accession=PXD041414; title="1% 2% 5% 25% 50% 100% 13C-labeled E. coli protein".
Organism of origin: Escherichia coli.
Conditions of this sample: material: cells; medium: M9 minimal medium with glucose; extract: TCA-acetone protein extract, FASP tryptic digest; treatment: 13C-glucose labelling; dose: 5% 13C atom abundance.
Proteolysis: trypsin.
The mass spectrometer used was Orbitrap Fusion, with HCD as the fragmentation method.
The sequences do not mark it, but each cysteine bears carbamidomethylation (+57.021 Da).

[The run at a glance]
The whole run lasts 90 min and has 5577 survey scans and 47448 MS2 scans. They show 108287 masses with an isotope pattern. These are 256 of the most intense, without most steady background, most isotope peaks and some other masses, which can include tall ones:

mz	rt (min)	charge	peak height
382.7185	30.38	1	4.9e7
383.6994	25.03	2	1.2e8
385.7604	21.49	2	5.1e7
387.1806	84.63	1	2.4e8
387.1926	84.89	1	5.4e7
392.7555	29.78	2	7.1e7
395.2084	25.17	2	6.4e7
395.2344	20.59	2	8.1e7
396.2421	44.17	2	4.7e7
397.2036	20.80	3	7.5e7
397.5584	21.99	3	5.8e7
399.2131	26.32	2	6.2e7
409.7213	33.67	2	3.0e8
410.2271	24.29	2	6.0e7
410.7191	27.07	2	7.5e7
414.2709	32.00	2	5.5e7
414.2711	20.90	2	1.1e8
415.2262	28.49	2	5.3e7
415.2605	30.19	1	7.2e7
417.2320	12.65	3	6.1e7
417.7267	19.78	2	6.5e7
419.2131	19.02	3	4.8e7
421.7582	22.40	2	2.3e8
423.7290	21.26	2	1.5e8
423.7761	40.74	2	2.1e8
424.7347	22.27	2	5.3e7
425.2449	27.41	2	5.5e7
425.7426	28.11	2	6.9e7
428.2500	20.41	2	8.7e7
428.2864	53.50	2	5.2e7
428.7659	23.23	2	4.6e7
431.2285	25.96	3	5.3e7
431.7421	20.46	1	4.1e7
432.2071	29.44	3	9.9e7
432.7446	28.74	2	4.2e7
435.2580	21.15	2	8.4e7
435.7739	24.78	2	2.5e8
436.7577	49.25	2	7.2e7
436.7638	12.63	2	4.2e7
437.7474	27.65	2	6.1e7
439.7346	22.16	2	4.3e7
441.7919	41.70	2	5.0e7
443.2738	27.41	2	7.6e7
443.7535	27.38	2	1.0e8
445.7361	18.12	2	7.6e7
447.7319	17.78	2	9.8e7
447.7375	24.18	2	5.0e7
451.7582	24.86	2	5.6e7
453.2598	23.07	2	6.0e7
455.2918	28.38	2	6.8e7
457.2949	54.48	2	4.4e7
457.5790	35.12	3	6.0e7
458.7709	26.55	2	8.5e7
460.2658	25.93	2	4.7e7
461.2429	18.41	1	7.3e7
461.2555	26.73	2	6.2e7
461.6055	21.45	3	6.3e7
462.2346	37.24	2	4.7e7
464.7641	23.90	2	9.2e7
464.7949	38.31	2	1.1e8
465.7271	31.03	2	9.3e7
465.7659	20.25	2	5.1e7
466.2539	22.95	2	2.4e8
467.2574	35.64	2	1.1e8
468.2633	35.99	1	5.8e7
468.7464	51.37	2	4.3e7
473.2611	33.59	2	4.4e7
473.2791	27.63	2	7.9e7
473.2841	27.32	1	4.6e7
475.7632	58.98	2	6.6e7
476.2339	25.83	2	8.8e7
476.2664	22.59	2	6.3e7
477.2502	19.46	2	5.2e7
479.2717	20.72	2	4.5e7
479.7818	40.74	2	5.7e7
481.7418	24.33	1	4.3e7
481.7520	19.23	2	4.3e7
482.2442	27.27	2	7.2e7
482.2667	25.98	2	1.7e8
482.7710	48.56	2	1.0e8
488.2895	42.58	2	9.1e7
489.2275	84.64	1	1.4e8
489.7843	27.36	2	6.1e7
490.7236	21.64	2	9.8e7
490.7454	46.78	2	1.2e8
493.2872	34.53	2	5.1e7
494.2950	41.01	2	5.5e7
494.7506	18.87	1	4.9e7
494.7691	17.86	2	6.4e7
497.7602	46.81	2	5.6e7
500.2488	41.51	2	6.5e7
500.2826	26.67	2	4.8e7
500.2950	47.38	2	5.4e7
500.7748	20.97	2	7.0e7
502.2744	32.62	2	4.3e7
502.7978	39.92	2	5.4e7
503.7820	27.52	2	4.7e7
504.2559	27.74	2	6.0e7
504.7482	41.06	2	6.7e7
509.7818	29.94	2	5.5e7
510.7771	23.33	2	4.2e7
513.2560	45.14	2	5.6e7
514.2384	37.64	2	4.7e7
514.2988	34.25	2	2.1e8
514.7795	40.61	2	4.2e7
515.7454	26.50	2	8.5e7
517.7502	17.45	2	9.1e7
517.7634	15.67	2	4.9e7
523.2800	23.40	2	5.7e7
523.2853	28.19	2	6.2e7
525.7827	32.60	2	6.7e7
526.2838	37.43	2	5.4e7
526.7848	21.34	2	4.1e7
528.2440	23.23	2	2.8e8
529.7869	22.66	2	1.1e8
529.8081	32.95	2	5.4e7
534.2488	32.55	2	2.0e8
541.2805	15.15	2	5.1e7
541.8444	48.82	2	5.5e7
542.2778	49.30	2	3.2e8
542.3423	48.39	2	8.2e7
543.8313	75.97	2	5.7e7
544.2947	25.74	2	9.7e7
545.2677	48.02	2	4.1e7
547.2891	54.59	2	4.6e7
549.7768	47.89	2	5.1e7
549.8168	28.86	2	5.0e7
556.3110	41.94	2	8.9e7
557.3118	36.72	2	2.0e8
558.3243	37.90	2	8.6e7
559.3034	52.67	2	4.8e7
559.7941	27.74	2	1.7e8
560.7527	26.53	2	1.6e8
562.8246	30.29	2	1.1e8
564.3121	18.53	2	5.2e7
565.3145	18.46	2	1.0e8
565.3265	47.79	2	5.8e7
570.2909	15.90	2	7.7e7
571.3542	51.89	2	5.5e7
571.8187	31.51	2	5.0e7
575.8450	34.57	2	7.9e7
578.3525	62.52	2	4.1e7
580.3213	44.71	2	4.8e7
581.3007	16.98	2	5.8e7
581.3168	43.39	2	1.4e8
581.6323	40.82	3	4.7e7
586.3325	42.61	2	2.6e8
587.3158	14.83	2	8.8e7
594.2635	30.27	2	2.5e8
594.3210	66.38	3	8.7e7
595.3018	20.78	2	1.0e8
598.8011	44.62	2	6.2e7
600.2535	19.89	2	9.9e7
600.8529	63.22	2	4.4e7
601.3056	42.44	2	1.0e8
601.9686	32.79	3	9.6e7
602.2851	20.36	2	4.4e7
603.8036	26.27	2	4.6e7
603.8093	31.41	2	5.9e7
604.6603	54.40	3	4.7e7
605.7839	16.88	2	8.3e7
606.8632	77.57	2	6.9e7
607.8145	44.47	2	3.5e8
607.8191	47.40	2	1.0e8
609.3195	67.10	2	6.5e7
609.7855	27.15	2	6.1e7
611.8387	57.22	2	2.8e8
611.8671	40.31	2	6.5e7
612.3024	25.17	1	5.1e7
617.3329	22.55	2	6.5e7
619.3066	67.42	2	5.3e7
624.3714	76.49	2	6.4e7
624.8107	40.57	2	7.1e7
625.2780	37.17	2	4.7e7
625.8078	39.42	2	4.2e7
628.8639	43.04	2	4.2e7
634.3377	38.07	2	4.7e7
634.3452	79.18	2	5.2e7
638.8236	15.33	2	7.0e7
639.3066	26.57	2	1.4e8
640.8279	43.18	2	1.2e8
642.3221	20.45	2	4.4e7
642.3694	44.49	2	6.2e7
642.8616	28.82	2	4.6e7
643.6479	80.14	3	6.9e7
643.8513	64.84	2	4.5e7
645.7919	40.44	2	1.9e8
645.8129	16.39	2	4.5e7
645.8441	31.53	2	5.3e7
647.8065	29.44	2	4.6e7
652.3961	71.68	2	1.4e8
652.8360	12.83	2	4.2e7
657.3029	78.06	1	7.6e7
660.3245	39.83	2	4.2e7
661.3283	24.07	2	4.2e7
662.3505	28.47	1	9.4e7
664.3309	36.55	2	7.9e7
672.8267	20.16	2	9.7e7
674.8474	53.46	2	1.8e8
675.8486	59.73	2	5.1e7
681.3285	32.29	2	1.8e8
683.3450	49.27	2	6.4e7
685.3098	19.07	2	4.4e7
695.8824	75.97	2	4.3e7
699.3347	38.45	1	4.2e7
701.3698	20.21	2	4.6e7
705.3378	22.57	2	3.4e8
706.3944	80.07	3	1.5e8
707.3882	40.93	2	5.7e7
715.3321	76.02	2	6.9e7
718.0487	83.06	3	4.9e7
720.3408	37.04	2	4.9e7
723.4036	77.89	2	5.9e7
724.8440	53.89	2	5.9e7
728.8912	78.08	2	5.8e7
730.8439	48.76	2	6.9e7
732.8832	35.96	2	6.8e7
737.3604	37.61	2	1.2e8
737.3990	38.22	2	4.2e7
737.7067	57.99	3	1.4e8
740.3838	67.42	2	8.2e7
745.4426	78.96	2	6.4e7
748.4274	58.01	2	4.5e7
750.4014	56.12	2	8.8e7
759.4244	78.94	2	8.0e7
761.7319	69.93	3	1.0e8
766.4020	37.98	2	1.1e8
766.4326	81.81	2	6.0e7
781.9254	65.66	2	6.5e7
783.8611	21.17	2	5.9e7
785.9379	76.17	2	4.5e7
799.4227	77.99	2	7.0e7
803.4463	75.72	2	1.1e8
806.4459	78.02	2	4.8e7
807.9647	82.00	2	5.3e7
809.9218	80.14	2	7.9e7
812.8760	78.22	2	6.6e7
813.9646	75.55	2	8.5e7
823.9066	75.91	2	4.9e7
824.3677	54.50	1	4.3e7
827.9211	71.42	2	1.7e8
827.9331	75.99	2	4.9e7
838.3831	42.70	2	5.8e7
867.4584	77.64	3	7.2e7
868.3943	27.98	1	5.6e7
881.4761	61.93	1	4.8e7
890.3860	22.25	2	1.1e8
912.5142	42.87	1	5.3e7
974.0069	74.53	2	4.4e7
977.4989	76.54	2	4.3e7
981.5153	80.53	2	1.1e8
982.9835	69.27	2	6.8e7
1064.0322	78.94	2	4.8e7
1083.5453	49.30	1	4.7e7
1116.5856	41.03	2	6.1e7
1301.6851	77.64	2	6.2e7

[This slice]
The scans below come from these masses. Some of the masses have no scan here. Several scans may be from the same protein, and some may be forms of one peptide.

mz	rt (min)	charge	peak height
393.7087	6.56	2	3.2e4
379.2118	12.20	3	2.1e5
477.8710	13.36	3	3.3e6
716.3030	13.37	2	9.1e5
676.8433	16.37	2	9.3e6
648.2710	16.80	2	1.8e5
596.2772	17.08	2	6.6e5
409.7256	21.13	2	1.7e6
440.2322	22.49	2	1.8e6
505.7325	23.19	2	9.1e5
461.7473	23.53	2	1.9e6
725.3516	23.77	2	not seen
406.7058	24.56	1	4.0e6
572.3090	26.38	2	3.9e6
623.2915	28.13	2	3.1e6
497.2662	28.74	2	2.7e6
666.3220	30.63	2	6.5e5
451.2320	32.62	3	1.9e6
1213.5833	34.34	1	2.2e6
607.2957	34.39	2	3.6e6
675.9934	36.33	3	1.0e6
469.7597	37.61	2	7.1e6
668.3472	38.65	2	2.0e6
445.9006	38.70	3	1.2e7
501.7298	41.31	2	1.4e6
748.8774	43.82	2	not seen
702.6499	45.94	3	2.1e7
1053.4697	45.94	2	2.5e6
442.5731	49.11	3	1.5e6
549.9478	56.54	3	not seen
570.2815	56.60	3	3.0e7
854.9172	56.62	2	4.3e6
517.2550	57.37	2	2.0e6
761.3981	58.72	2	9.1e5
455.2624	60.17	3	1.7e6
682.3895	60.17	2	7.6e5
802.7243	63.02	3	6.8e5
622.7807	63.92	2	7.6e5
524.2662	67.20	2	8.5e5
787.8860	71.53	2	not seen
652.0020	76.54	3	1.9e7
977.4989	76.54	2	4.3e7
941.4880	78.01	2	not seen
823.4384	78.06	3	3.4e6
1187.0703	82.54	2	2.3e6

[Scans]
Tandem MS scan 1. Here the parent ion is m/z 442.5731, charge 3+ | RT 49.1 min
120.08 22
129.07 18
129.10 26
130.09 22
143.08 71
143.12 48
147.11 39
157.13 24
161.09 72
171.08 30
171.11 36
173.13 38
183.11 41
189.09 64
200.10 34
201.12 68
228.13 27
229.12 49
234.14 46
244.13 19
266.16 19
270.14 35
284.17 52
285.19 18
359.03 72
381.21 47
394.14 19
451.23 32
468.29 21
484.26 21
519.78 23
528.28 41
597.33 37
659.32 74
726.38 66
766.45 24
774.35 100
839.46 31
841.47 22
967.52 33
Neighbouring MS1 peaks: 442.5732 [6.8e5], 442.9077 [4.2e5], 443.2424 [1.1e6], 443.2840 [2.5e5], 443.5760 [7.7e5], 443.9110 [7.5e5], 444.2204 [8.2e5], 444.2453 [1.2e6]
Candidates:
* STVAGALEEALHK	confident
Protein: Adenylyl-sulfate kinase (cysC, P0A6J2)
What each peak is:
129.10,y(1)-H2O
130.09,y(1)-NH3
147.11,y(1)
161.09,a(2)
171.08,b(2)-H2O
189.09,b(2)
200.10,internal AGA
228.13,internal VAG
266.16,y(2)-H2O
270.14,b(3)-H2O
284.17,y(2)
451.23,internal EALH
468.29,y(4)
484.26,y(9) 2+
519.78,y(10) 2+
597.33,y(5)
726.38,y(6)
839.46,y(7)
967.52,y(9)

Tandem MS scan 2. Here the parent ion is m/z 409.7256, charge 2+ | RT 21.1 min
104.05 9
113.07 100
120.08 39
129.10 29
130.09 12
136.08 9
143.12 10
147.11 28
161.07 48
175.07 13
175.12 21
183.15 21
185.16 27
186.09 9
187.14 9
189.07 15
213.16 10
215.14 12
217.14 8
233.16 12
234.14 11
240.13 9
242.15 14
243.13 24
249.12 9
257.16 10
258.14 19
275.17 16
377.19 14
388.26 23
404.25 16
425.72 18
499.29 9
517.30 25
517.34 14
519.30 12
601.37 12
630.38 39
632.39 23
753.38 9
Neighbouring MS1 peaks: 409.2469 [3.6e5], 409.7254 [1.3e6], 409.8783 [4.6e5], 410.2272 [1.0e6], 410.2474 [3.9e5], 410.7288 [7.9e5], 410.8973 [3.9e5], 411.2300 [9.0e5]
Candidates:
* GMIELQK	confident
Protein: Methylglyoxal reductase DkgA (dkgA, Q8XBT6)
What each peak is:
104.05,immonium M
129.10,y(1)-H2O
130.09,y(1)-NH3
147.11,y(1)
161.07,a(2)
189.07,b(2)
257.16,y(2)-H2O
258.14,y(2)-NH3
275.17,y(2)
388.26,y(3)
499.29,y(4)-H2O
517.30,y(4)
630.38,y(5)

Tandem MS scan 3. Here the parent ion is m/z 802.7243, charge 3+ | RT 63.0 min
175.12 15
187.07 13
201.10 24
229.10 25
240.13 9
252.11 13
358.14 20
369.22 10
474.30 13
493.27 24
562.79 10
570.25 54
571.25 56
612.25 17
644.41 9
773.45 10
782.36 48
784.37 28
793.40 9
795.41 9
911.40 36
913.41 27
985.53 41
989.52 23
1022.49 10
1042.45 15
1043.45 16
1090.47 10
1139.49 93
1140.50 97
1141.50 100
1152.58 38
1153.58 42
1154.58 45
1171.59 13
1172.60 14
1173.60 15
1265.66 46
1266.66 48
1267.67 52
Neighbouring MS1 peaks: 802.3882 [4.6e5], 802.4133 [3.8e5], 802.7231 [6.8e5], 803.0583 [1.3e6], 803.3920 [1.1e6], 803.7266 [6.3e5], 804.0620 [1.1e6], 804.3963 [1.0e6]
Candidates:
* LNAQPHGASLYLPMEGLNCYR via the M+2 peak	fairly confident
Protein: Aromatic-amino-acid aminotransferase (tyrB, P04693)
What each peak is:
175.12,y(1)
358.14,internal PME
570.25,y(9) 2+
612.25,y(4)
782.36,y(6)
911.40,y(7)
989.52,b(10)
1042.45,y(8)
1043.45,y(8) isotope
1139.49,y(9)
1140.50,y(9) isotope
1141.50,y(9) 2nd isotope
1152.58,b(11)
1153.58,b(11) isotope
1154.58,b(11) 2nd isotope
1265.66,b(12)
1266.66,b(12) isotope
1267.67,b(12) 2nd isotope

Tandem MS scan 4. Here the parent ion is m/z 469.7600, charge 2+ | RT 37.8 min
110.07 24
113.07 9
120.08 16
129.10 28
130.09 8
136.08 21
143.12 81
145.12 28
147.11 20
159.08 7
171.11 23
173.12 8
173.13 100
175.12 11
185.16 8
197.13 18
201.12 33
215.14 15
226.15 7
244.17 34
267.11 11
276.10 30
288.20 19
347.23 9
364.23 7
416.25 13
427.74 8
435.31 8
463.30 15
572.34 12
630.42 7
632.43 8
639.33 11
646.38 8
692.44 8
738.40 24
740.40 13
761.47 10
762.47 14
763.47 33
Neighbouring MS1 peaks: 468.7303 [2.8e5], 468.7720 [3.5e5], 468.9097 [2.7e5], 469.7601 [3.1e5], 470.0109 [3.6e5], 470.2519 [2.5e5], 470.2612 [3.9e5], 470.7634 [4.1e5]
Candidates:
* SIVLLHPC	tentative
Protein: Aromatic-amino-acid aminotransferase (tyrB, P04693), if the peptide is right
What each peak is:
110.07,immonium H
173.13,a(2)
201.12,b(2)
276.10,y(2)
364.23,internal LLH
463.30,internal VLLH
639.33,y(5)
738.40,y(6)

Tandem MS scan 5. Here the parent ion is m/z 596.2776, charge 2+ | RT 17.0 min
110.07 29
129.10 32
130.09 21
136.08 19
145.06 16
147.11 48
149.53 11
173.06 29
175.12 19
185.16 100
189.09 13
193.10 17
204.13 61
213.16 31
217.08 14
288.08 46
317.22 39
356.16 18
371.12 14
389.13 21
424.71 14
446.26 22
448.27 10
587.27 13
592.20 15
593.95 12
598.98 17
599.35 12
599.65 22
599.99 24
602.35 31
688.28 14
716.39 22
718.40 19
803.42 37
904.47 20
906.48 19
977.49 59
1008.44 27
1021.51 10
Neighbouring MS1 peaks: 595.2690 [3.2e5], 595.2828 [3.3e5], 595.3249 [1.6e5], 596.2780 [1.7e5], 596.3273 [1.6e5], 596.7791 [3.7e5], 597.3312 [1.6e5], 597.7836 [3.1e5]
Candidates:
* N[Deamidated]GDTSNGVELGK	confident
Protein: ATP-dependent Clp protease ATP-binding subunit ClpX (clpX, P0A6H3)
What each peak is:
129.10,y(1)-H2O
130.09,y(1)-NH3
145.06,a(2)
147.11,y(1)
173.06,b(2)
189.09,internal TS
204.13,y(2)
217.08,internal DT
288.08,b(3)
317.22,y(3)
371.12,b(4)-H2O
389.13,b(4)
446.26,y(4)
587.27,prec-H2O 2+
602.35,y(6)
716.39,y(7)
803.42,y(8)
904.47,y(9)

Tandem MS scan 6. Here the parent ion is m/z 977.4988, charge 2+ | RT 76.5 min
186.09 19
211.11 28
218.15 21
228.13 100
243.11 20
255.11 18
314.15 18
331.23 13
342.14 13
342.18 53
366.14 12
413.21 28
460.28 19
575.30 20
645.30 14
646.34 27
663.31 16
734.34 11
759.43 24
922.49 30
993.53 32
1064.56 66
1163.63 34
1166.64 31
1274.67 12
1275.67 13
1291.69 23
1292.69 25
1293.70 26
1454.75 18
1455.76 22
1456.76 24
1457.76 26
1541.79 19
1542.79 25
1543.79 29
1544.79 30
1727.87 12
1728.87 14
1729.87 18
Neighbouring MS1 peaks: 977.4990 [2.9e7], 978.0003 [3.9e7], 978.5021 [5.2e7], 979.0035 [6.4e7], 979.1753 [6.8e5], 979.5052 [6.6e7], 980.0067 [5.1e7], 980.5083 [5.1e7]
Candidates:
* VQNASYQVAAYLADEIAK	confident
Protein: Glutamate decarboxylase beta (gadB, P69911) (or a close relative)
What each peak is:
186.09,internal NA
211.11,b(2)-NH3
218.15,y(2)
228.13,b(2)
243.11,internal QN
314.15,internal QNA
331.23,y(3)
342.18,b(3)
413.21,b(4)
460.28,y(4)
575.30,y(5)
645.30,b(6)-H2O
646.34,y(6)
663.31,b(6)
759.43,y(7)
922.49,y(8)
993.53,y(9)
1064.56,y(10)
1163.63,y(11)
1274.67,y(12)-NH3
1275.67,y(12)-NH3 isotope
1291.69,y(12)
1292.69,y(12) isotope
1293.70,y(12) 2nd isotope
1454.75,y(13)
1455.76,y(13) isotope
1456.76,y(13) 2nd isotope
1457.76,y(13) 3rd isotope
1541.79,y(14)
1542.79,y(14) isotope
1543.79,y(14) 2nd isotope
1544.79,y(14) 3rd isotope

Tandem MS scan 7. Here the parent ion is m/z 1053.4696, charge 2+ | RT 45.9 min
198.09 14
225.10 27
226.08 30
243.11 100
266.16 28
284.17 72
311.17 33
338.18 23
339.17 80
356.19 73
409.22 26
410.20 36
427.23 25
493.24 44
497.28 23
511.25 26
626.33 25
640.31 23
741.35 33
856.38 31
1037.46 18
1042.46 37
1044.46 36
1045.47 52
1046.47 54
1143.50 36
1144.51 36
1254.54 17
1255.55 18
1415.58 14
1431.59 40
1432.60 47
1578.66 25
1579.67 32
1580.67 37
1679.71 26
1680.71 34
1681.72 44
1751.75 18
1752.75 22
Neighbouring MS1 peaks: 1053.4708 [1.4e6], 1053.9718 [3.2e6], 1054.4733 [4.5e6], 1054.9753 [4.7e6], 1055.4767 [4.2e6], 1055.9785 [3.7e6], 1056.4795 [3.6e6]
Candidates:
* QNLATFCQTWDDENVHK	confident
Protein: Glutamate decarboxylase beta (gadB, P69911) (or a close relative)
What each peak is:
225.10,b(2)-H2O
226.08,b(2)-NH3
243.11,b(2)
266.16,y(2)-H2O
284.17,y(2)
338.18,b(3)-H2O
339.17,b(3)-NH3
356.19,b(3)
409.22,b(4)-H2O
410.20,b(4)-NH3
427.23,b(4)
497.28,y(4)
511.25,b(5)-NH3
626.33,y(5)
741.35,y(6)
856.38,y(7)
1042.46,y(8)
1044.46,prec-H2O 2+
1046.47,b(9)-H2O
1143.50,y(9)
1144.51,y(9) isotope
1254.54,y(10)-NH3
1255.55,y(10)-NH3 isotope
1431.59,y(11)
1432.60,y(11) isotope
1578.66,y(12)
1579.67,y(12) isotope
1580.67,y(12) 2nd isotope
1679.71,y(13)
1680.71,y(13) isotope
1681.72,y(13) 2nd isotope

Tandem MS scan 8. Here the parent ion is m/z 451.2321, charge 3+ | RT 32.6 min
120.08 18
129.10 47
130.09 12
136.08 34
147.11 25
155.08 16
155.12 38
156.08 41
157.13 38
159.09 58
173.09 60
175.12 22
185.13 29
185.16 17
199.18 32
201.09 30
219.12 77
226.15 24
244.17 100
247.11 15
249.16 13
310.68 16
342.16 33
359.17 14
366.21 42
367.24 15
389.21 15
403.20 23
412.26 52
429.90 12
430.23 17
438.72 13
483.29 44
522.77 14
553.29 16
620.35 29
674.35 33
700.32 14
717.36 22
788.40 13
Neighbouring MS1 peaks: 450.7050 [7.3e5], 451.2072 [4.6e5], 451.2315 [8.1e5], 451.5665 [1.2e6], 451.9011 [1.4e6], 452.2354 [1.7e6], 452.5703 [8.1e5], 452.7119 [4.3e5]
Candidates:
* M[Oxidation]VADLWHAPAPK	confident
Protein: Glutamate decarboxylase beta (gadB, P69911) (or a close relative)
What each peak is:
129.10,y(1)-H2O
130.09,y(1)-NH3
147.11,y(1)
159.09,immonium W
219.12,a(2)
226.15,y(2)-H2O
244.17,y(2)
247.11,b(2)
310.68,y(6) 2+
412.26,y(4)
429.90,prec-CH4SO 3+
430.23,prec-CH4SO 3+ isotope
483.29,y(5)
553.29,y(10) 2+
620.35,y(6)

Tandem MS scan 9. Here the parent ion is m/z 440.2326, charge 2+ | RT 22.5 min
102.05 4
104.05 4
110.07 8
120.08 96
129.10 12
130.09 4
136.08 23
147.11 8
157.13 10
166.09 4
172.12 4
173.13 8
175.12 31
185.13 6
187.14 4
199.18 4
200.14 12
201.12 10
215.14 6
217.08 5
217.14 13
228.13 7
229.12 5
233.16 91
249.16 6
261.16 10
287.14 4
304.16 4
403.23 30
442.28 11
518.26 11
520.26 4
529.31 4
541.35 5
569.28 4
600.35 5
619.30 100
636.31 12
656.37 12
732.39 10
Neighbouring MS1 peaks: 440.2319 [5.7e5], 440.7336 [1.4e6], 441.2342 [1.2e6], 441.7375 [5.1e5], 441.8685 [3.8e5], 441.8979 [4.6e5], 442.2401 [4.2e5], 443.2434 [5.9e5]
Candidates:
* FITDVER	confident
Protein: Trk system potassium uptake protein TrkA (trkA, P0AGJ0)
What each peak is:
102.05,immonium E
120.08,immonium F
175.12,y(1)
187.14,internal IT-CO
201.12,internal VE-CO
215.14,internal IT
217.08,internal TD
229.12,internal VE
233.16,a(2)
261.16,b(2)
287.14,y(2)-NH3
304.16,y(2)
403.23,y(3)
518.26,y(4)
619.30,y(5)
732.39,y(6)

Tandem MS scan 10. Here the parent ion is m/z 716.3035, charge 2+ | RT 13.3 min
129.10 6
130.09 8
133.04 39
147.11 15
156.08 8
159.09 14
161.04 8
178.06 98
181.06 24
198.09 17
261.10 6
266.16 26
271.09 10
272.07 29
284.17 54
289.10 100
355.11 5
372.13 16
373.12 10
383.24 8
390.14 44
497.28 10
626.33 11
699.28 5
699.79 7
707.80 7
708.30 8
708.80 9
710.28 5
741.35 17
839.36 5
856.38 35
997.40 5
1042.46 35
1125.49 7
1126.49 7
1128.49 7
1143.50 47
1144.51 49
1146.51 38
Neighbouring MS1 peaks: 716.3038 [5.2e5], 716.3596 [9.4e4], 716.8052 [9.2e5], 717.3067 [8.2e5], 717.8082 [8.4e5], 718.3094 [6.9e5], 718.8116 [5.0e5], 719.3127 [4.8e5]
Relative to scan 7, this peptide measures about 674.33 Da lighter. Shared peaks include that scan's y(2), y(4), y(5), y(6), y(7), y(8) and y(9).
Candidates:
* CQTWDDENVHK	confident
Protein: Glutamate decarboxylase beta (gadB, P69911) (or a close relative)
What each peak is:
129.10,y(1)-H2O
130.09,y(1)-NH3
133.04,a(1)
147.11,y(1)
159.09,immonium W
261.10,a(2)
266.16,y(2)-H2O
271.09,b(2)-H2O
272.07,b(2)-NH3
284.17,y(2)
289.10,b(2)
372.13,b(3)-H2O
373.12,b(3)-NH3
383.24,y(3)
390.14,b(3)
497.28,y(4)
626.33,y(5)
741.35,y(6)
856.38,y(7)
1042.46,y(8)
1125.49,y(9)-H2O
1126.49,y(9)-NH3
1143.50,y(9)
1144.51,y(9) isotope

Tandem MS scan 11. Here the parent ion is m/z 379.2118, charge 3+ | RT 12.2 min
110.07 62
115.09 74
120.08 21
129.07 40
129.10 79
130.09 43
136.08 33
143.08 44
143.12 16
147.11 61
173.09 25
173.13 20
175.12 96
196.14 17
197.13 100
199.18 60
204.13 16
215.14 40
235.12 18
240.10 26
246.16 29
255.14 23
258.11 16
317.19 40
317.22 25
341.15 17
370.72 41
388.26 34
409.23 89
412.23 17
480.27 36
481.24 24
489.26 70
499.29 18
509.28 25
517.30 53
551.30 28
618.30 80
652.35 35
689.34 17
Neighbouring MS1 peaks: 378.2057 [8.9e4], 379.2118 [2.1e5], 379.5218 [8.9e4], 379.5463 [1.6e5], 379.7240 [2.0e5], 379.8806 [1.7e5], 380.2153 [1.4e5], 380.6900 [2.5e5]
Candidates:
* LLEQTAAPHR	confident
Protein: Sensor protein KdpD (kdpD, P21865)
What each peak is:
110.07,immonium H
175.12,y(1)
199.18,a(2)
409.23,y(3)
480.27,y(4)
551.30,y(5)
652.35,y(6)

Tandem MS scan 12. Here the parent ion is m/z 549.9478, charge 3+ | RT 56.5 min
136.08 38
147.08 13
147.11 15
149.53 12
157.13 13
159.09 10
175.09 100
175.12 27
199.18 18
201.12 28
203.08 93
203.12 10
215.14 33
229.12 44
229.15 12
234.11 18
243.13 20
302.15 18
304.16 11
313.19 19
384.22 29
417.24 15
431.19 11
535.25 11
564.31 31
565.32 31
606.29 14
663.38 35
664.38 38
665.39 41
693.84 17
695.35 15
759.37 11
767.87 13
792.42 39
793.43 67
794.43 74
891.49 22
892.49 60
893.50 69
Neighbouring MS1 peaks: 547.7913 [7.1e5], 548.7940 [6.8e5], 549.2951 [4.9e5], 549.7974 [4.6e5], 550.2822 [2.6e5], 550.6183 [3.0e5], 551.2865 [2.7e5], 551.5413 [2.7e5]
Candidates: no reliable match

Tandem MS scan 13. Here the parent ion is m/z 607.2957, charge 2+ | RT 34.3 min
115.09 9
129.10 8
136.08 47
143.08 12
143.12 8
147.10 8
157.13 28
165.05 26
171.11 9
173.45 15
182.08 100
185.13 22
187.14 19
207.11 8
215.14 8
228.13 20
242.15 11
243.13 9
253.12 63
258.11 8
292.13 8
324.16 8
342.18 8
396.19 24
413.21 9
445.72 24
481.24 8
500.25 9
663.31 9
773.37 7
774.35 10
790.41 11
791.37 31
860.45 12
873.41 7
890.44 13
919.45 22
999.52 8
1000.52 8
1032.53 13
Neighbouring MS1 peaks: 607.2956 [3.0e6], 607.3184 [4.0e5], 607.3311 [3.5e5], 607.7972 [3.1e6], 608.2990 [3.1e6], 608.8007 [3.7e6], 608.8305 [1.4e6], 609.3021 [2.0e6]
Against scan 6, this peptide measures about 740.41 Da lighter. Recurring here: scan 6's b(2), b(3), b(4) and b(6). Shifted by that mass: scan 6's y(8) to 182.08 (y(1) here), y(9) to 253.12 (y(2) here), y(10) to 324.16 (y(3) here).
Candidates:
* VQNASYQVAAY	confident
Protein: Glutamate decarboxylase beta (gadB, P69911) (or a close relative)
What each peak is:
115.09,internal AA-CO
136.08,immonium Y
143.08,internal AA
143.12,internal VA-CO
171.11,internal VA
182.08,y(1)
228.13,b(2)
242.15,internal VAA
253.12,y(2)
292.13,internal YQ
324.16,y(3)
342.18,b(3)
396.19,b(4)-NH3
413.21,b(4)
500.25,b(5)
663.31,b(6)
773.37,b(7)-H2O
774.35,b(7)-NH3
791.37,b(7)
873.41,b(8)-NH3
890.44,b(8)

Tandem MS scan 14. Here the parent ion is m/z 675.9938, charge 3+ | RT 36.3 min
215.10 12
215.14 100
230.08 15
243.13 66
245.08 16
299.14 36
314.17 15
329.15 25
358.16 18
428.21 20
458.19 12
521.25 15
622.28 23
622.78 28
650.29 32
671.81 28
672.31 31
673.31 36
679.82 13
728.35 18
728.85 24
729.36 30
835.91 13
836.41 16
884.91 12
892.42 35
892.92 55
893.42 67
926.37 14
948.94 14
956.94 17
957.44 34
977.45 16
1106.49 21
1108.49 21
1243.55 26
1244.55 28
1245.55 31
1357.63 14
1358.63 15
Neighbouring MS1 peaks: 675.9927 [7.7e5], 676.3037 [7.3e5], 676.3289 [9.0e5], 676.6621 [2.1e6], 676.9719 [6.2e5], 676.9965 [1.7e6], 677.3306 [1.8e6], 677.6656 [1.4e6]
Candidates:
* IEDNVVIHENNVENMTR	confident
Protein: Xaa-Pro dipeptidase (pepQ, Q8X8I1)
What each peak is:
215.14,a(2)
243.13,b(2)
329.15,internal DNV
358.16,b(3)
428.21,internal DNVV
458.19,internal EDNV
521.25,y(4)
622.28,y(10) 2+
622.78,y(10) 2+ isotope
650.29,y(5)
728.35,y(12) 2+
728.85,y(12) 2+ isotope
729.36,y(12) 2+ 2nd isotope
892.42,y(15) 2+
892.92,y(15) 2+ isotope
893.42,y(15) 2+ 2nd isotope
956.94,y(16) 2+
957.44,y(16) 2+ isotope
977.45,y(8)
1106.49,y(9)
1243.55,y(10)
1244.55,y(10) isotope
1245.55,y(10) 2nd isotope

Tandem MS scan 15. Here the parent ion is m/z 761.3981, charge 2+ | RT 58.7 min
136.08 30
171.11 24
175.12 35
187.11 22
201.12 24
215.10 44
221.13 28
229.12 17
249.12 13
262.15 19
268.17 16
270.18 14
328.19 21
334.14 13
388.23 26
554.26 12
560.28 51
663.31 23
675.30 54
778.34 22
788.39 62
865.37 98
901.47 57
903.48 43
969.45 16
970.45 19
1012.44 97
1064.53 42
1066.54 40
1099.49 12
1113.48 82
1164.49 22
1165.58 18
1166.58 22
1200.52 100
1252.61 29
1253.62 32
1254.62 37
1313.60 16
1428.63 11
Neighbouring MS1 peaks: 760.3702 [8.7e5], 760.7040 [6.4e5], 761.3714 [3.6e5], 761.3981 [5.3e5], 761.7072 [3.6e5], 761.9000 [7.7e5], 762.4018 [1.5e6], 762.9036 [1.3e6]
Candidates:
* LGVSTYLLDGDNVR	confident
Protein: Adenylyl-sulfate kinase (cysC, P0A6J2)
What each peak is:
136.08,immonium Y
171.11,b(2)
175.12,y(1)
270.18,b(3)
388.23,y(3)
560.28,y(5)
675.30,y(6)
788.39,y(7)
901.47,y(8)
1064.53,y(9)
1165.58,y(10)
1166.58,y(10) isotope
1252.61,y(11)
1253.62,y(11) isotope
1254.62,y(11) 2nd isotope

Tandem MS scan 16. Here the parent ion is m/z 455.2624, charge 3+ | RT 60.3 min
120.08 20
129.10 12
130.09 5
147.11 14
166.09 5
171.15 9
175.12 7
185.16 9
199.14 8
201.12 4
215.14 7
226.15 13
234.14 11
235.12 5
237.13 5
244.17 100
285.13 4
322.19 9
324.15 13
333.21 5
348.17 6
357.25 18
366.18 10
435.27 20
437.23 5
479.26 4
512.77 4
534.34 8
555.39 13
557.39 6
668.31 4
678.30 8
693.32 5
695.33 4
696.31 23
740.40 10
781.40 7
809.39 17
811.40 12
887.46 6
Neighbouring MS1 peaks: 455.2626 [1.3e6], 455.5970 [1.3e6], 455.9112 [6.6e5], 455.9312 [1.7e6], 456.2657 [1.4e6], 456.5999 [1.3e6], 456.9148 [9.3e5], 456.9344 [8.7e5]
Candidates:
* WHLDSGLVVIPK	confident
Protein: Methylglyoxal reductase DkgA (dkgA, Q8XBT6)
What each peak is:
129.10,y(1)-H2O
130.09,y(1)-NH3
147.11,y(1)
171.15,internal VV-CO
199.14,internal VV
226.15,y(2)-H2O
244.17,y(2)
324.15,b(2)
357.25,y(3)
366.18,internal HLD
437.23,b(3)
555.39,y(5)
668.31,a(6)
678.30,b(6)-H2O
696.31,b(6)
781.40,a(7)
809.39,b(7)

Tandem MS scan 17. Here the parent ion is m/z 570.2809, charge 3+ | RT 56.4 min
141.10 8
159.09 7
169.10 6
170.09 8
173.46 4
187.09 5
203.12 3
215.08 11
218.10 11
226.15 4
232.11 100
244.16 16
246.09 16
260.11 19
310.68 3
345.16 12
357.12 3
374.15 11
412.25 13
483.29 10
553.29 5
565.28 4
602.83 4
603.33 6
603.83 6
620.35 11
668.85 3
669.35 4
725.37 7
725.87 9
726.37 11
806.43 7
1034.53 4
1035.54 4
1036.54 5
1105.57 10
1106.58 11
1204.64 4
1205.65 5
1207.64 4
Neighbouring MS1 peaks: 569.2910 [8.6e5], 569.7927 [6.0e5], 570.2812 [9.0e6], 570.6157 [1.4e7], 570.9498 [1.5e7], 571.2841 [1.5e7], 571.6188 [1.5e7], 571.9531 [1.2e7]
Relative to scan 8, the neutral mass is about 357.15 Da heavier. The peaks in common include scan 8's y(2), y(4), y(5), y(6), y(6) 2+ and y(10) 2+.
Candidates:
* CVNMVADLWHAPAPK	confident
Protein: Glutamate decarboxylase beta (gadB, P69911) (or a close relative)
What each peak is:
141.10,internal AP-CO
159.09,immonium W
169.10,internal AP
218.10,internal NM-CO
226.15,y(2)-H2O
232.11,a(2)
244.16,y(2)
246.09,internal NM
260.11,b(2)
310.68,y(6) 2+
345.16,internal VNM
357.12,b(3)-NH3
374.15,b(3)
412.25,y(4)
483.29,y(5)
553.29,y(10) 2+
602.83,y(11) 2+
603.33,y(6)-NH3
620.35,y(6)
725.37,y(13) 2+
725.87,y(13) 2+ isotope
726.37,y(13) 2+ 2nd isotope
806.43,y(7)
1034.53,y(9)
1035.54,y(9) isotope
1036.54,y(9) 2nd isotope
1105.57,y(10)
1106.58,y(10) isotope
1204.64,y(11)
1205.65,y(11) isotope

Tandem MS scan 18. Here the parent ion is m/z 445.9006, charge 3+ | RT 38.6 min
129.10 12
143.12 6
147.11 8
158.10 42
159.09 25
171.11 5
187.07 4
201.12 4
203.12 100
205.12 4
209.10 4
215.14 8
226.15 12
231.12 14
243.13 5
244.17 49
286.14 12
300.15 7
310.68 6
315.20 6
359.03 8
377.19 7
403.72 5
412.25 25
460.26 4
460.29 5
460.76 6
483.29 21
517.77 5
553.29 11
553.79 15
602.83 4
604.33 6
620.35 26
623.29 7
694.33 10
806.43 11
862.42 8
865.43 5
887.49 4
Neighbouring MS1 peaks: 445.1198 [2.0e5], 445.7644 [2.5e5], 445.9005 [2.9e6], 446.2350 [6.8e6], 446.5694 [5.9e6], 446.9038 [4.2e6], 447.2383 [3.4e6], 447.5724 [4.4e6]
Against scan 8, the neutral mass is about 15.99 Da lighter. Shared peaks include that scan's y(1), y(2), y(4), y(5), y(6), y(6) 2+ and y(10) 2+. Moved by the same mass: that scan's b(2) to 231.12.
Candidates:
* MVADLWHAPAPK	confident
Protein: Glutamate decarboxylase beta (gadB, P69911) (or a close relative)
What each peak is:
129.10,y(1)-H2O
143.12,internal VA-CO
147.11,y(1)
159.09,immonium W
171.11,internal VA
187.07,internal AD
203.12,a(2)
209.10,internal HA
226.15,y(2)-H2O
231.12,b(2)
244.17,y(2)
286.14,internal VAD
300.15,internal ADL
310.68,y(6) 2+
315.20,y(3)
377.19,internal HAPA
403.72,y(7) 2+
412.25,y(4)
460.26,y(8) 2+
483.29,y(5)
517.77,y(9) 2+
553.29,y(10) 2+
553.79,y(10) 2+ isotope
602.83,y(11) 2+
620.35,y(6)
806.43,y(7)

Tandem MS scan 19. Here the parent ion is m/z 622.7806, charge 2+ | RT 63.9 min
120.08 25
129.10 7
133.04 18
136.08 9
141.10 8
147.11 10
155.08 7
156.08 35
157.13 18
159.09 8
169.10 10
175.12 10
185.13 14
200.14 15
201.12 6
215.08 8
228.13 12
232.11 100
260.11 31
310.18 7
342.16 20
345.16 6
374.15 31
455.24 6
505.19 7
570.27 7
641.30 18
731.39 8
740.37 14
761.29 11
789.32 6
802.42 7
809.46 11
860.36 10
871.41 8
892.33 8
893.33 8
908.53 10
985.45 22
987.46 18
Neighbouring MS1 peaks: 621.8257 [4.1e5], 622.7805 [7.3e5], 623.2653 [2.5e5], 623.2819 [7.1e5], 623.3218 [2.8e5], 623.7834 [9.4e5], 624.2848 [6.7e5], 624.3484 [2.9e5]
Relative to scan 17, the neutral mass is about 464.27 Da lighter. Recurring here: that scan's b(2) and b(3). Moved by the same mass: that scan's y(6) to 156.08 (y(1) here), y(7) to 342.16 (y(2) here), y(9) to 570.27 (y(4) here), y(10) to 641.30 (y(5) here), y(11) to 740.37 (y(6) here).
Candidates:
* CVNMVADLWH	confident
Protein: Glutamate decarboxylase beta (gadB, P69911) (or a close relative)
What each peak is:
133.04,a(1)
156.08,y(1)
159.09,immonium W
232.11,a(2)
260.11,b(2)
342.16,y(2)
345.16,internal VNM
374.15,b(3)
455.24,y(3)
505.19,b(4)
570.27,y(4)
641.30,y(5)
740.37,y(6)
871.41,y(7)
985.45,y(8)

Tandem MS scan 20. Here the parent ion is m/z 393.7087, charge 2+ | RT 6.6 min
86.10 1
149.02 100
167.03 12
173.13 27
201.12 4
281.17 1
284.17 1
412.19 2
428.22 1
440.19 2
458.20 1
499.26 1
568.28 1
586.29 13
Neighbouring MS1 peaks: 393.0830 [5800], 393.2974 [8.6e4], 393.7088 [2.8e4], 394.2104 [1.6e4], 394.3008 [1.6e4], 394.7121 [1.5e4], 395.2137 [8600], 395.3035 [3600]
Candidates:
* SISASGHK	confident
Protein: Glutamate decarboxylase beta (gadB, P69911) (or a close relative)
What each peak is:
86.10,immonium L/I
173.13,a(2)
201.12,b(2)
284.17,y(2)
428.22,y(4)
499.26,y(5)
568.28,y(6)-H2O
586.29,y(6)

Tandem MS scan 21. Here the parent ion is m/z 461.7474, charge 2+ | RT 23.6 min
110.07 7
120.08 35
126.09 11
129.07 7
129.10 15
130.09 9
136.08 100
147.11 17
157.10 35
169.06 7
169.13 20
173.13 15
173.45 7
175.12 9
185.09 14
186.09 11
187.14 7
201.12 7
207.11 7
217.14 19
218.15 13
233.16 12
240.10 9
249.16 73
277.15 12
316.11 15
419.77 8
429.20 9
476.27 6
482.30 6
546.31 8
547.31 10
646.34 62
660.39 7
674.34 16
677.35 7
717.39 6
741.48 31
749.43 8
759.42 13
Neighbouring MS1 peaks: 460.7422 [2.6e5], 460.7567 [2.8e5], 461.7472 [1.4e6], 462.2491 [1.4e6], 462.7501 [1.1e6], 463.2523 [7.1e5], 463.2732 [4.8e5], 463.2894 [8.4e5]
Compared with scan 6, this peptide measures about 1031.50 Da lighter. Recurring here: scan 6's y(2), y(6) and y(7).
Candidates:
* YLADEIAK	fairly confident
Protein: Glutamate decarboxylase beta (gadB, P69911) (or a close relative)
What each peak is:
129.10,y(1)-H2O
130.09,y(1)-NH3
136.08,immonium Y
147.11,y(1)
201.12,y(2)-NH3
218.15,y(2)
249.16,a(2)
277.15,b(2)
316.11,internal ADE
429.20,internal LADE
646.34,y(6)
759.42,y(7)

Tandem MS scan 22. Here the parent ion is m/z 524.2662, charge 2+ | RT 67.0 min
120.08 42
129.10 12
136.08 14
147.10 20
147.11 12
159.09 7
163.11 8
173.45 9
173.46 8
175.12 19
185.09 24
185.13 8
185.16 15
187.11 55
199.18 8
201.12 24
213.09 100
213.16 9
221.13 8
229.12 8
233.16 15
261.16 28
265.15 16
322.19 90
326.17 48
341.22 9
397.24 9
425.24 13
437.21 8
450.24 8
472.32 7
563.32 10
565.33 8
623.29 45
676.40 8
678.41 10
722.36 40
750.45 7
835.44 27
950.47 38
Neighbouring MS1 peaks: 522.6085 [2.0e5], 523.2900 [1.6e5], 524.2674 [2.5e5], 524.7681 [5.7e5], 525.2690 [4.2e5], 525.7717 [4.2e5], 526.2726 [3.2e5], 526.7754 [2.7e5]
Candidates:
* PDIVWDFR	confident
Protein: Glutamate decarboxylase beta (gadB, P69911) (or a close relative)
What each peak is:
120.08,immonium F
159.09,immonium W
175.12,y(1)
185.09,a(2)
185.16,internal IV-CO
201.12,internal DI-CO
213.09,b(2)
213.16,internal IV
229.12,internal DI
322.19,y(2)
326.17,b(3)
397.24,a(4)
425.24,b(4)
437.21,y(3)
623.29,y(4)
722.36,y(5)
835.44,y(6)
950.47,y(7)

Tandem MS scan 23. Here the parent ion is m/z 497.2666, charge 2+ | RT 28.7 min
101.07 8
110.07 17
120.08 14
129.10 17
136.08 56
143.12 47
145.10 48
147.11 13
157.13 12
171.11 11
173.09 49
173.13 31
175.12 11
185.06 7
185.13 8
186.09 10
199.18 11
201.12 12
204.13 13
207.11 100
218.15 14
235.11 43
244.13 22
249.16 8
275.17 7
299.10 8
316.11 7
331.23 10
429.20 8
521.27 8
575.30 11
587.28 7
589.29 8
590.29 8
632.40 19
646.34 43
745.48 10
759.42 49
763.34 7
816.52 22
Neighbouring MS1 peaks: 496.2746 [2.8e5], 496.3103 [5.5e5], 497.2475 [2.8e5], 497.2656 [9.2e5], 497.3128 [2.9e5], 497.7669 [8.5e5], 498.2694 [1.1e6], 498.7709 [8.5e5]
Against scan 21, the neutral mass is about 71.04 Da heavier. Recurring here: that scan's y(1), y(2), y(6) and y(7).
Candidates:
* AYLADEIAK	confident
Protein: Glutamate decarboxylase beta (gadB, P69911) (or a close relative)
What each peak is:
129.10,y(1)-H2O
136.08,immonium Y
147.11,y(1)
157.13,internal LA-CO
185.13,internal LA
201.12,y(2)-NH3
207.11,a(2)
218.15,y(2)
235.11,b(2)
316.11,internal ADE
331.23,y(3)
429.20,internal LADE
575.30,y(5)
646.34,y(6)
759.42,y(7)

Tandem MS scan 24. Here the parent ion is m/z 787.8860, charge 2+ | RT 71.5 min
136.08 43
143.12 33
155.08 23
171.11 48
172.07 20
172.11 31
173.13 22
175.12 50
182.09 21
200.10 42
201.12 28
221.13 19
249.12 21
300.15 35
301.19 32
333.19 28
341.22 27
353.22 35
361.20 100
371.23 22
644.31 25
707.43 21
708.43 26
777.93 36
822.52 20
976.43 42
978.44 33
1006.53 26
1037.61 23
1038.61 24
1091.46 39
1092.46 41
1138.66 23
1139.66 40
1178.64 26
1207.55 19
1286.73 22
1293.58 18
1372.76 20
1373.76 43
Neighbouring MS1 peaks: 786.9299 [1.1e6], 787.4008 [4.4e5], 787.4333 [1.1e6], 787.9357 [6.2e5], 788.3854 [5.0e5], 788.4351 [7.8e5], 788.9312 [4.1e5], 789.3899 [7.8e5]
Candidates:
* IGLSLDGGMSPADWR	confident
Protein: Putative acyl-CoA thioester hydrolase YbhC (ybhC, P46130)
What each peak is:
143.12,a(2)
171.11,b(2)
175.12,y(1)
353.22,b(4)-H2O
361.20,y(2)
371.23,b(4)
644.31,y(5)
976.43,y(9)
1091.46,y(10)
1092.46,y(10) isotope

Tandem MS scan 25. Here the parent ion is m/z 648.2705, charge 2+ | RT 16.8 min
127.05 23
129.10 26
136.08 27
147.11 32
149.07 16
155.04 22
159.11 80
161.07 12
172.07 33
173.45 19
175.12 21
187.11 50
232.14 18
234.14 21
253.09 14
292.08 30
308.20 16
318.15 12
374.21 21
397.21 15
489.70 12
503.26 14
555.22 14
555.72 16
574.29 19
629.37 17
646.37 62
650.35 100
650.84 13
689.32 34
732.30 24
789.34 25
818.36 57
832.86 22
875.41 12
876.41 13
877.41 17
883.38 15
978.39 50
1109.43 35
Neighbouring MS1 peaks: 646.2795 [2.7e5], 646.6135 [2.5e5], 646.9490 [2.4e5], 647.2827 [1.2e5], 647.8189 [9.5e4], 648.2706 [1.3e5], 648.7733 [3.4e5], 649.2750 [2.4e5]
Candidates:
* SVMCEDAEAAGR	confident
Protein: Aromatic-amino-acid aminotransferase (tyrB, P04693)
What each peak is:
159.11,a(2)
175.12,y(1)
187.11,b(2)
232.14,y(2)
292.08,internal MC
318.15,b(3)
374.21,y(4)
489.70,y(9) 2+
503.26,y(5)
555.22,y(10) 2+
555.72,y(10) 2+ isotope
574.29,y(6)
689.32,y(7)
818.36,y(8)
978.39,y(9)
1109.43,y(10)

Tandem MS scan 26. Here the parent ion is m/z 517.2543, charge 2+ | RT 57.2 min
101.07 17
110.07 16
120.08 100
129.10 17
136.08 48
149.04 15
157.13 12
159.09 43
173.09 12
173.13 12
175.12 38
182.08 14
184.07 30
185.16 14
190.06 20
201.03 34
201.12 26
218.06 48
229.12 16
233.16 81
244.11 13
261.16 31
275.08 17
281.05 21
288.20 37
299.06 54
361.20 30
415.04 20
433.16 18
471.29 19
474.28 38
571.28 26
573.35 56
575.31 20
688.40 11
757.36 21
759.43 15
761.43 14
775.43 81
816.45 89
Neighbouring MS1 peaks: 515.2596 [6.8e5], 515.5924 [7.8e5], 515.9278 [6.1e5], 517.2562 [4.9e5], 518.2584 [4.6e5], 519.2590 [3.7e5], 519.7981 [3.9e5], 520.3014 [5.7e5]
Candidates:
* GCGWVIWR	confident
Protein: Glutamate decarboxylase beta (gadB, P69911) (or a close relative)
What each peak is:
159.09,immonium W
175.12,y(1)
190.06,a(2)
218.06,b(2)
275.08,b(3)
361.20,y(2)
474.28,y(3)
573.35,y(4)
759.43,y(5)
816.45,y(6)

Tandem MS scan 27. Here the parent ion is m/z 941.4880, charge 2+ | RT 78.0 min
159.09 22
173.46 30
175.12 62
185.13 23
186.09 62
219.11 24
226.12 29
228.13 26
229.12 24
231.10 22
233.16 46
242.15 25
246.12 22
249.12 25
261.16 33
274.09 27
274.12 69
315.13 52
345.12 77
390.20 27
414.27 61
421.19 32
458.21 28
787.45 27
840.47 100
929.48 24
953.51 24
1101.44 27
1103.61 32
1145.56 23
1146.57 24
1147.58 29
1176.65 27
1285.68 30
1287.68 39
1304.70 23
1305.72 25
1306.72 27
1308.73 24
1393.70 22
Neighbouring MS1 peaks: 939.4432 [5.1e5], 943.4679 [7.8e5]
Candidates:
* FIEVFVDTPLAICEAR via the M+2 peak	tentative
Protein: Adenylyl-sulfate kinase (cysC, P0A6J2), if the peptide is right
What each peak is:
175.12,y(1)
233.16,a(2)
261.16,b(2)
390.20,b(3)
929.48,y(8)
1145.56,y(10)
1146.57,y(10) isotope
1147.58,y(10) 2nd isotope

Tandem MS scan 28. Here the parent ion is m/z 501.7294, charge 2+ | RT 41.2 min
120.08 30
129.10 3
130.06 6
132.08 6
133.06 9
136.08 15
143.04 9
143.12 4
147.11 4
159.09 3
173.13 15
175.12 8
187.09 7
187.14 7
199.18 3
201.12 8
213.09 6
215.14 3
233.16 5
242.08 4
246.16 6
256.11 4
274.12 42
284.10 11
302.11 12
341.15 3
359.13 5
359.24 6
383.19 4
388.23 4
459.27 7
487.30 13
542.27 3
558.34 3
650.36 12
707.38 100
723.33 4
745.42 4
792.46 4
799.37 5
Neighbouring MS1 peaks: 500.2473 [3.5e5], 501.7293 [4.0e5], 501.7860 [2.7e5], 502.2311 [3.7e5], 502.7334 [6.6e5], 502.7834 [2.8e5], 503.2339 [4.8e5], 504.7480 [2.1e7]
Candidates:
* LGPDPDQFGG	fairly confident
Protein: Methylglyoxal reductase DkgA (dkgA, Q8XBT6)
What each peak is:
120.08,immonium F
133.06,y(2)
143.12,a(2)
383.19,b(4)
723.33,b(7)

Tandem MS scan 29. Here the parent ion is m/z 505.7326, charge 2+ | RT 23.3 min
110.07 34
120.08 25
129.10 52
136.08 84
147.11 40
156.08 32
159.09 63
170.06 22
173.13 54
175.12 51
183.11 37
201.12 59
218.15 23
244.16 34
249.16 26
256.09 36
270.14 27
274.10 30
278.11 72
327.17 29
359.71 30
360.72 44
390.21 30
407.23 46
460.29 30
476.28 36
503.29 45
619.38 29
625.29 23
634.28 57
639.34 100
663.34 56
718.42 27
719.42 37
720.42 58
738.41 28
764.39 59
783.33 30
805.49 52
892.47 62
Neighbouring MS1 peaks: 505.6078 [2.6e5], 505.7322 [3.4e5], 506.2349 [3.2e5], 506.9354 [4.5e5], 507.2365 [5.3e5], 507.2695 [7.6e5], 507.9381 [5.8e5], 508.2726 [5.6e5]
Candidates:
* AGVSYVDYH	tentative
Protein: Xaa-Pro dipeptidase (pepQ, Q8X8I1), if the peptide is right
What each peak is:
110.07,immonium H
136.08,immonium Y
156.08,y(1)
783.33,y(6)

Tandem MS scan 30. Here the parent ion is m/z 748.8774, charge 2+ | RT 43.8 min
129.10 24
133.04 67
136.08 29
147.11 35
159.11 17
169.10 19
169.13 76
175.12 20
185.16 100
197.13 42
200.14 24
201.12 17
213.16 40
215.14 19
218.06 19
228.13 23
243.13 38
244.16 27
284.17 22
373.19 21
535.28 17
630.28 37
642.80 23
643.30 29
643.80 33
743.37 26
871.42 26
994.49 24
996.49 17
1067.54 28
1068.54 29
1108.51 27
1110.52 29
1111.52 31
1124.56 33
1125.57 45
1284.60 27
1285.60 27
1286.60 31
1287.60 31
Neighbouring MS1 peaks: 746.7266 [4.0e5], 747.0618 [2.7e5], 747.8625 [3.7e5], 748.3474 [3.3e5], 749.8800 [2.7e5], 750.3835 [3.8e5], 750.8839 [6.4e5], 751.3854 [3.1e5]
Candidates:
* LVCGPVQICWHK	confident
Protein: Glutamate decarboxylase beta (gadB, P69911) (or a close relative)
What each peak is:
129.10,y(1)-H2O
133.04,immonium C(cam)
147.11,y(1)
185.16,a(2)
213.16,b(2)
284.17,y(2)
373.19,b(3)
630.28,y(4)
642.80,y(10) 2+
643.30,y(10) 2+ isotope
643.80,y(10) 2+ 2nd isotope
743.37,y(5)
871.42,y(6)
1067.54,y(8)
1068.54,y(8) isotope
1124.56,y(9)
1125.57,y(9) isotope
1284.60,y(10)
1285.60,y(10) isotope
1286.60,y(10) 2nd isotope
1287.60,y(10) 3rd isotope

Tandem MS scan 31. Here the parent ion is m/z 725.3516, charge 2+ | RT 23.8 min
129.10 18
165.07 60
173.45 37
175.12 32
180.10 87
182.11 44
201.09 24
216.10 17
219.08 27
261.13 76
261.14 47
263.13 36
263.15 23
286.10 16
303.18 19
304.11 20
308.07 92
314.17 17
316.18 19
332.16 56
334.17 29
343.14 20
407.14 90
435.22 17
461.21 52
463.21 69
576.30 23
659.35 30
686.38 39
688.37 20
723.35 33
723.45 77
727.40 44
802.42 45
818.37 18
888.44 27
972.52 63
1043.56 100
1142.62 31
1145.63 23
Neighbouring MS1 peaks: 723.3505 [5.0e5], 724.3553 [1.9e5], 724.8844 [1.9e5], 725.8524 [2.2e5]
Candidates:
* M[Oxidation]CVAGLNTANVQR	confident
Protein: Aromatic-amino-acid aminotransferase (tyrB, P04693)
What each peak is:
175.12,y(1)
303.18,y(2)
308.07,b(2)
343.14,b(3)-CH4SO
407.14,b(3)
688.37,y(6)
802.42,y(7)
972.52,y(9)
1043.56,y(10)
1142.62,y(11)

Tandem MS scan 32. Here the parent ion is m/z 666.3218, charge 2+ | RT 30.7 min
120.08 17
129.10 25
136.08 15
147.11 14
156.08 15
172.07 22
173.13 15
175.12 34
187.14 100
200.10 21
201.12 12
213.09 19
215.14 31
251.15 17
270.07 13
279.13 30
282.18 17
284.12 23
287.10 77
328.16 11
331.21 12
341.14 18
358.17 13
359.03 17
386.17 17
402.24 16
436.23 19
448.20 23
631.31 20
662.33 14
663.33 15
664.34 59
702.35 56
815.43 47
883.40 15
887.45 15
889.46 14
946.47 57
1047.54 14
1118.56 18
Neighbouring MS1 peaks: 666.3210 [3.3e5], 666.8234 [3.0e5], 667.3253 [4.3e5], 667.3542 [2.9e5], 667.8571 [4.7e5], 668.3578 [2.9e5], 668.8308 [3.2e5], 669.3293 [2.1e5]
Candidates:
* GNDVMIANDNLR	confident
Protein: Trk system potassium uptake protein TrkA (trkA, P0AGJ0)
What each peak is:
172.07,b(2)
175.12,y(1)
270.07,b(3)-NH3
287.10,b(3)
358.17,a(4)
386.17,b(4)
402.24,y(3)
631.31,y(5)
702.35,y(6)
815.43,y(7)
946.47,y(8)

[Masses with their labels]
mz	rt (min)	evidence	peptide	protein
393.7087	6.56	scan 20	SISASGHK	gadB (or a close relative)
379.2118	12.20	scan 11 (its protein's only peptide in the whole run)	LLEQTAAPHR	kdpD (rests on one peptide)
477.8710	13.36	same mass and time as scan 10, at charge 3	CQTWDDENVHK	gadB (or a close relative)
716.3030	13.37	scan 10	CQTWDDENVHK	gadB (or a close relative)
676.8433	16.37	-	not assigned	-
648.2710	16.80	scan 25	SVMCEDAEAAGR	tyrB
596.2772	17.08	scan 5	N[Deamidated]GDTSNGVELGK	clpX
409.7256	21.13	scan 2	GMIELQK	dkgA
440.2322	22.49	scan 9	FITDVER	trkA
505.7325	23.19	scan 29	AGVSYVDYH (only a guess)	pepQ, if the peptide is right
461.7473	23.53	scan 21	YLADEIAK	gadB (or a close relative)
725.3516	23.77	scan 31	M[Oxidation]CVAGLNTANVQR	tyrB
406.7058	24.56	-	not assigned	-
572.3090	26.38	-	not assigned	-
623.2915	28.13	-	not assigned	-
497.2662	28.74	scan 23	AYLADEIAK	gadB (or a close relative)
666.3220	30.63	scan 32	GNDVMIANDNLR	trkA
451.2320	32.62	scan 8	M[Oxidation]VADLWHAPAPK	gadB (or a close relative)
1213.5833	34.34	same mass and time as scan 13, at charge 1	VQNASYQVAAY	gadB (or a close relative)
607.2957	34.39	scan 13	VQNASYQVAAY	gadB (or a close relative)
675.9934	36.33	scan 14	IEDNVVIHENNVENMTR	pepQ
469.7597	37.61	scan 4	SIVLLHPC (only a guess)	tyrB, if the peptide is right
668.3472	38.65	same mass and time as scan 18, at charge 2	MVADLWHAPAPK	gadB (or a close relative)
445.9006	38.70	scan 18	MVADLWHAPAPK	gadB (or a close relative)
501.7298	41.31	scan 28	LGPDPDQFGG	dkgA
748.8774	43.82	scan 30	LVCGPVQICWHK	gadB (or a close relative)
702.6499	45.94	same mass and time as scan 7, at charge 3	QNLATFCQTWDDENVHK	gadB (or a close relative)
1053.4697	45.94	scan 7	QNLATFCQTWDDENVHK	gadB (or a close relative)
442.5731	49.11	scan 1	STVAGALEEALHK	cysC
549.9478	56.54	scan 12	not assigned	-
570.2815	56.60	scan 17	CVNMVADLWHAPAPK	gadB (or a close relative)
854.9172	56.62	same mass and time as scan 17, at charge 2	CVNMVADLWHAPAPK	gadB (or a close relative)
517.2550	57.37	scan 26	GCGWVIWR	gadB (or a close relative)
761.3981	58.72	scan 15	LGVSTYLLDGDNVR	cysC
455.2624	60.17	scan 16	WHLDSGLVVIPK	dkgA
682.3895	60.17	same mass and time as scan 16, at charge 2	WHLDSGLVVIPK	dkgA
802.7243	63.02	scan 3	LNAQPHGASLYLPMEGLNCYR via the M+2 peak	tyrB
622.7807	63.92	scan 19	CVNMVADLWH	gadB (or a close relative)
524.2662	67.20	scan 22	PDIVWDFR	gadB (or a close relative)
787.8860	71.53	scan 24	IGLSLDGGMSPADWR	ybhC
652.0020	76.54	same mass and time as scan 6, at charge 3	VQNASYQVAAYLADEIAK	gadB (or a close relative)
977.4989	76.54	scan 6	VQNASYQVAAYLADEIAK	gadB (or a close relative)
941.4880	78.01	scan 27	FIEVFVDTPLAICEAR via the M+2 peak (uncertain)	cysC, if the peptide is right
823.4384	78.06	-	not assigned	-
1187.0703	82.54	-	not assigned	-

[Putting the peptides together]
- Scans 1 and 15: 2 peptides of Adenylyl-sulfate kinase (cysC, P0A6J2). These scans cover residues 42-68 of its 201 residues. Scan 27 may belong here too.
- Scans 2, 16 and 28: 3 peptides of Methylglyoxal reductase DkgA (dkgA, Q8XBT6). These scans cover residues 122-128, 220-231 and 266-275 of its 275 residues.
- Scans 3, 25 and 31: 3 peptides of Aromatic-amino-acid aminotransferase (tyrB, P04693). These scans cover residues 56-76, 260-271 and 376-388 of its 397 residues. Scan 4 may belong here too.
- Scans 6, 7, 8, 10, 13, 17, 18, 19, 20, 21, 22, 23, 26 and 30: 13 peptides of Glutamate decarboxylase beta (gadB, P69911). These scans cover residues 58-74, 100-114, 157-168, 256-263, 269-276, 283-290 and 342-359 of its 466 residues. Each could also come from a close relative.
- Scans 9 and 32: 2 peptides of Trk system potassium uptake protein TrkA (trkA, P0AGJ0). These scans cover residues 416-427 and 443-449 of its 458 residues.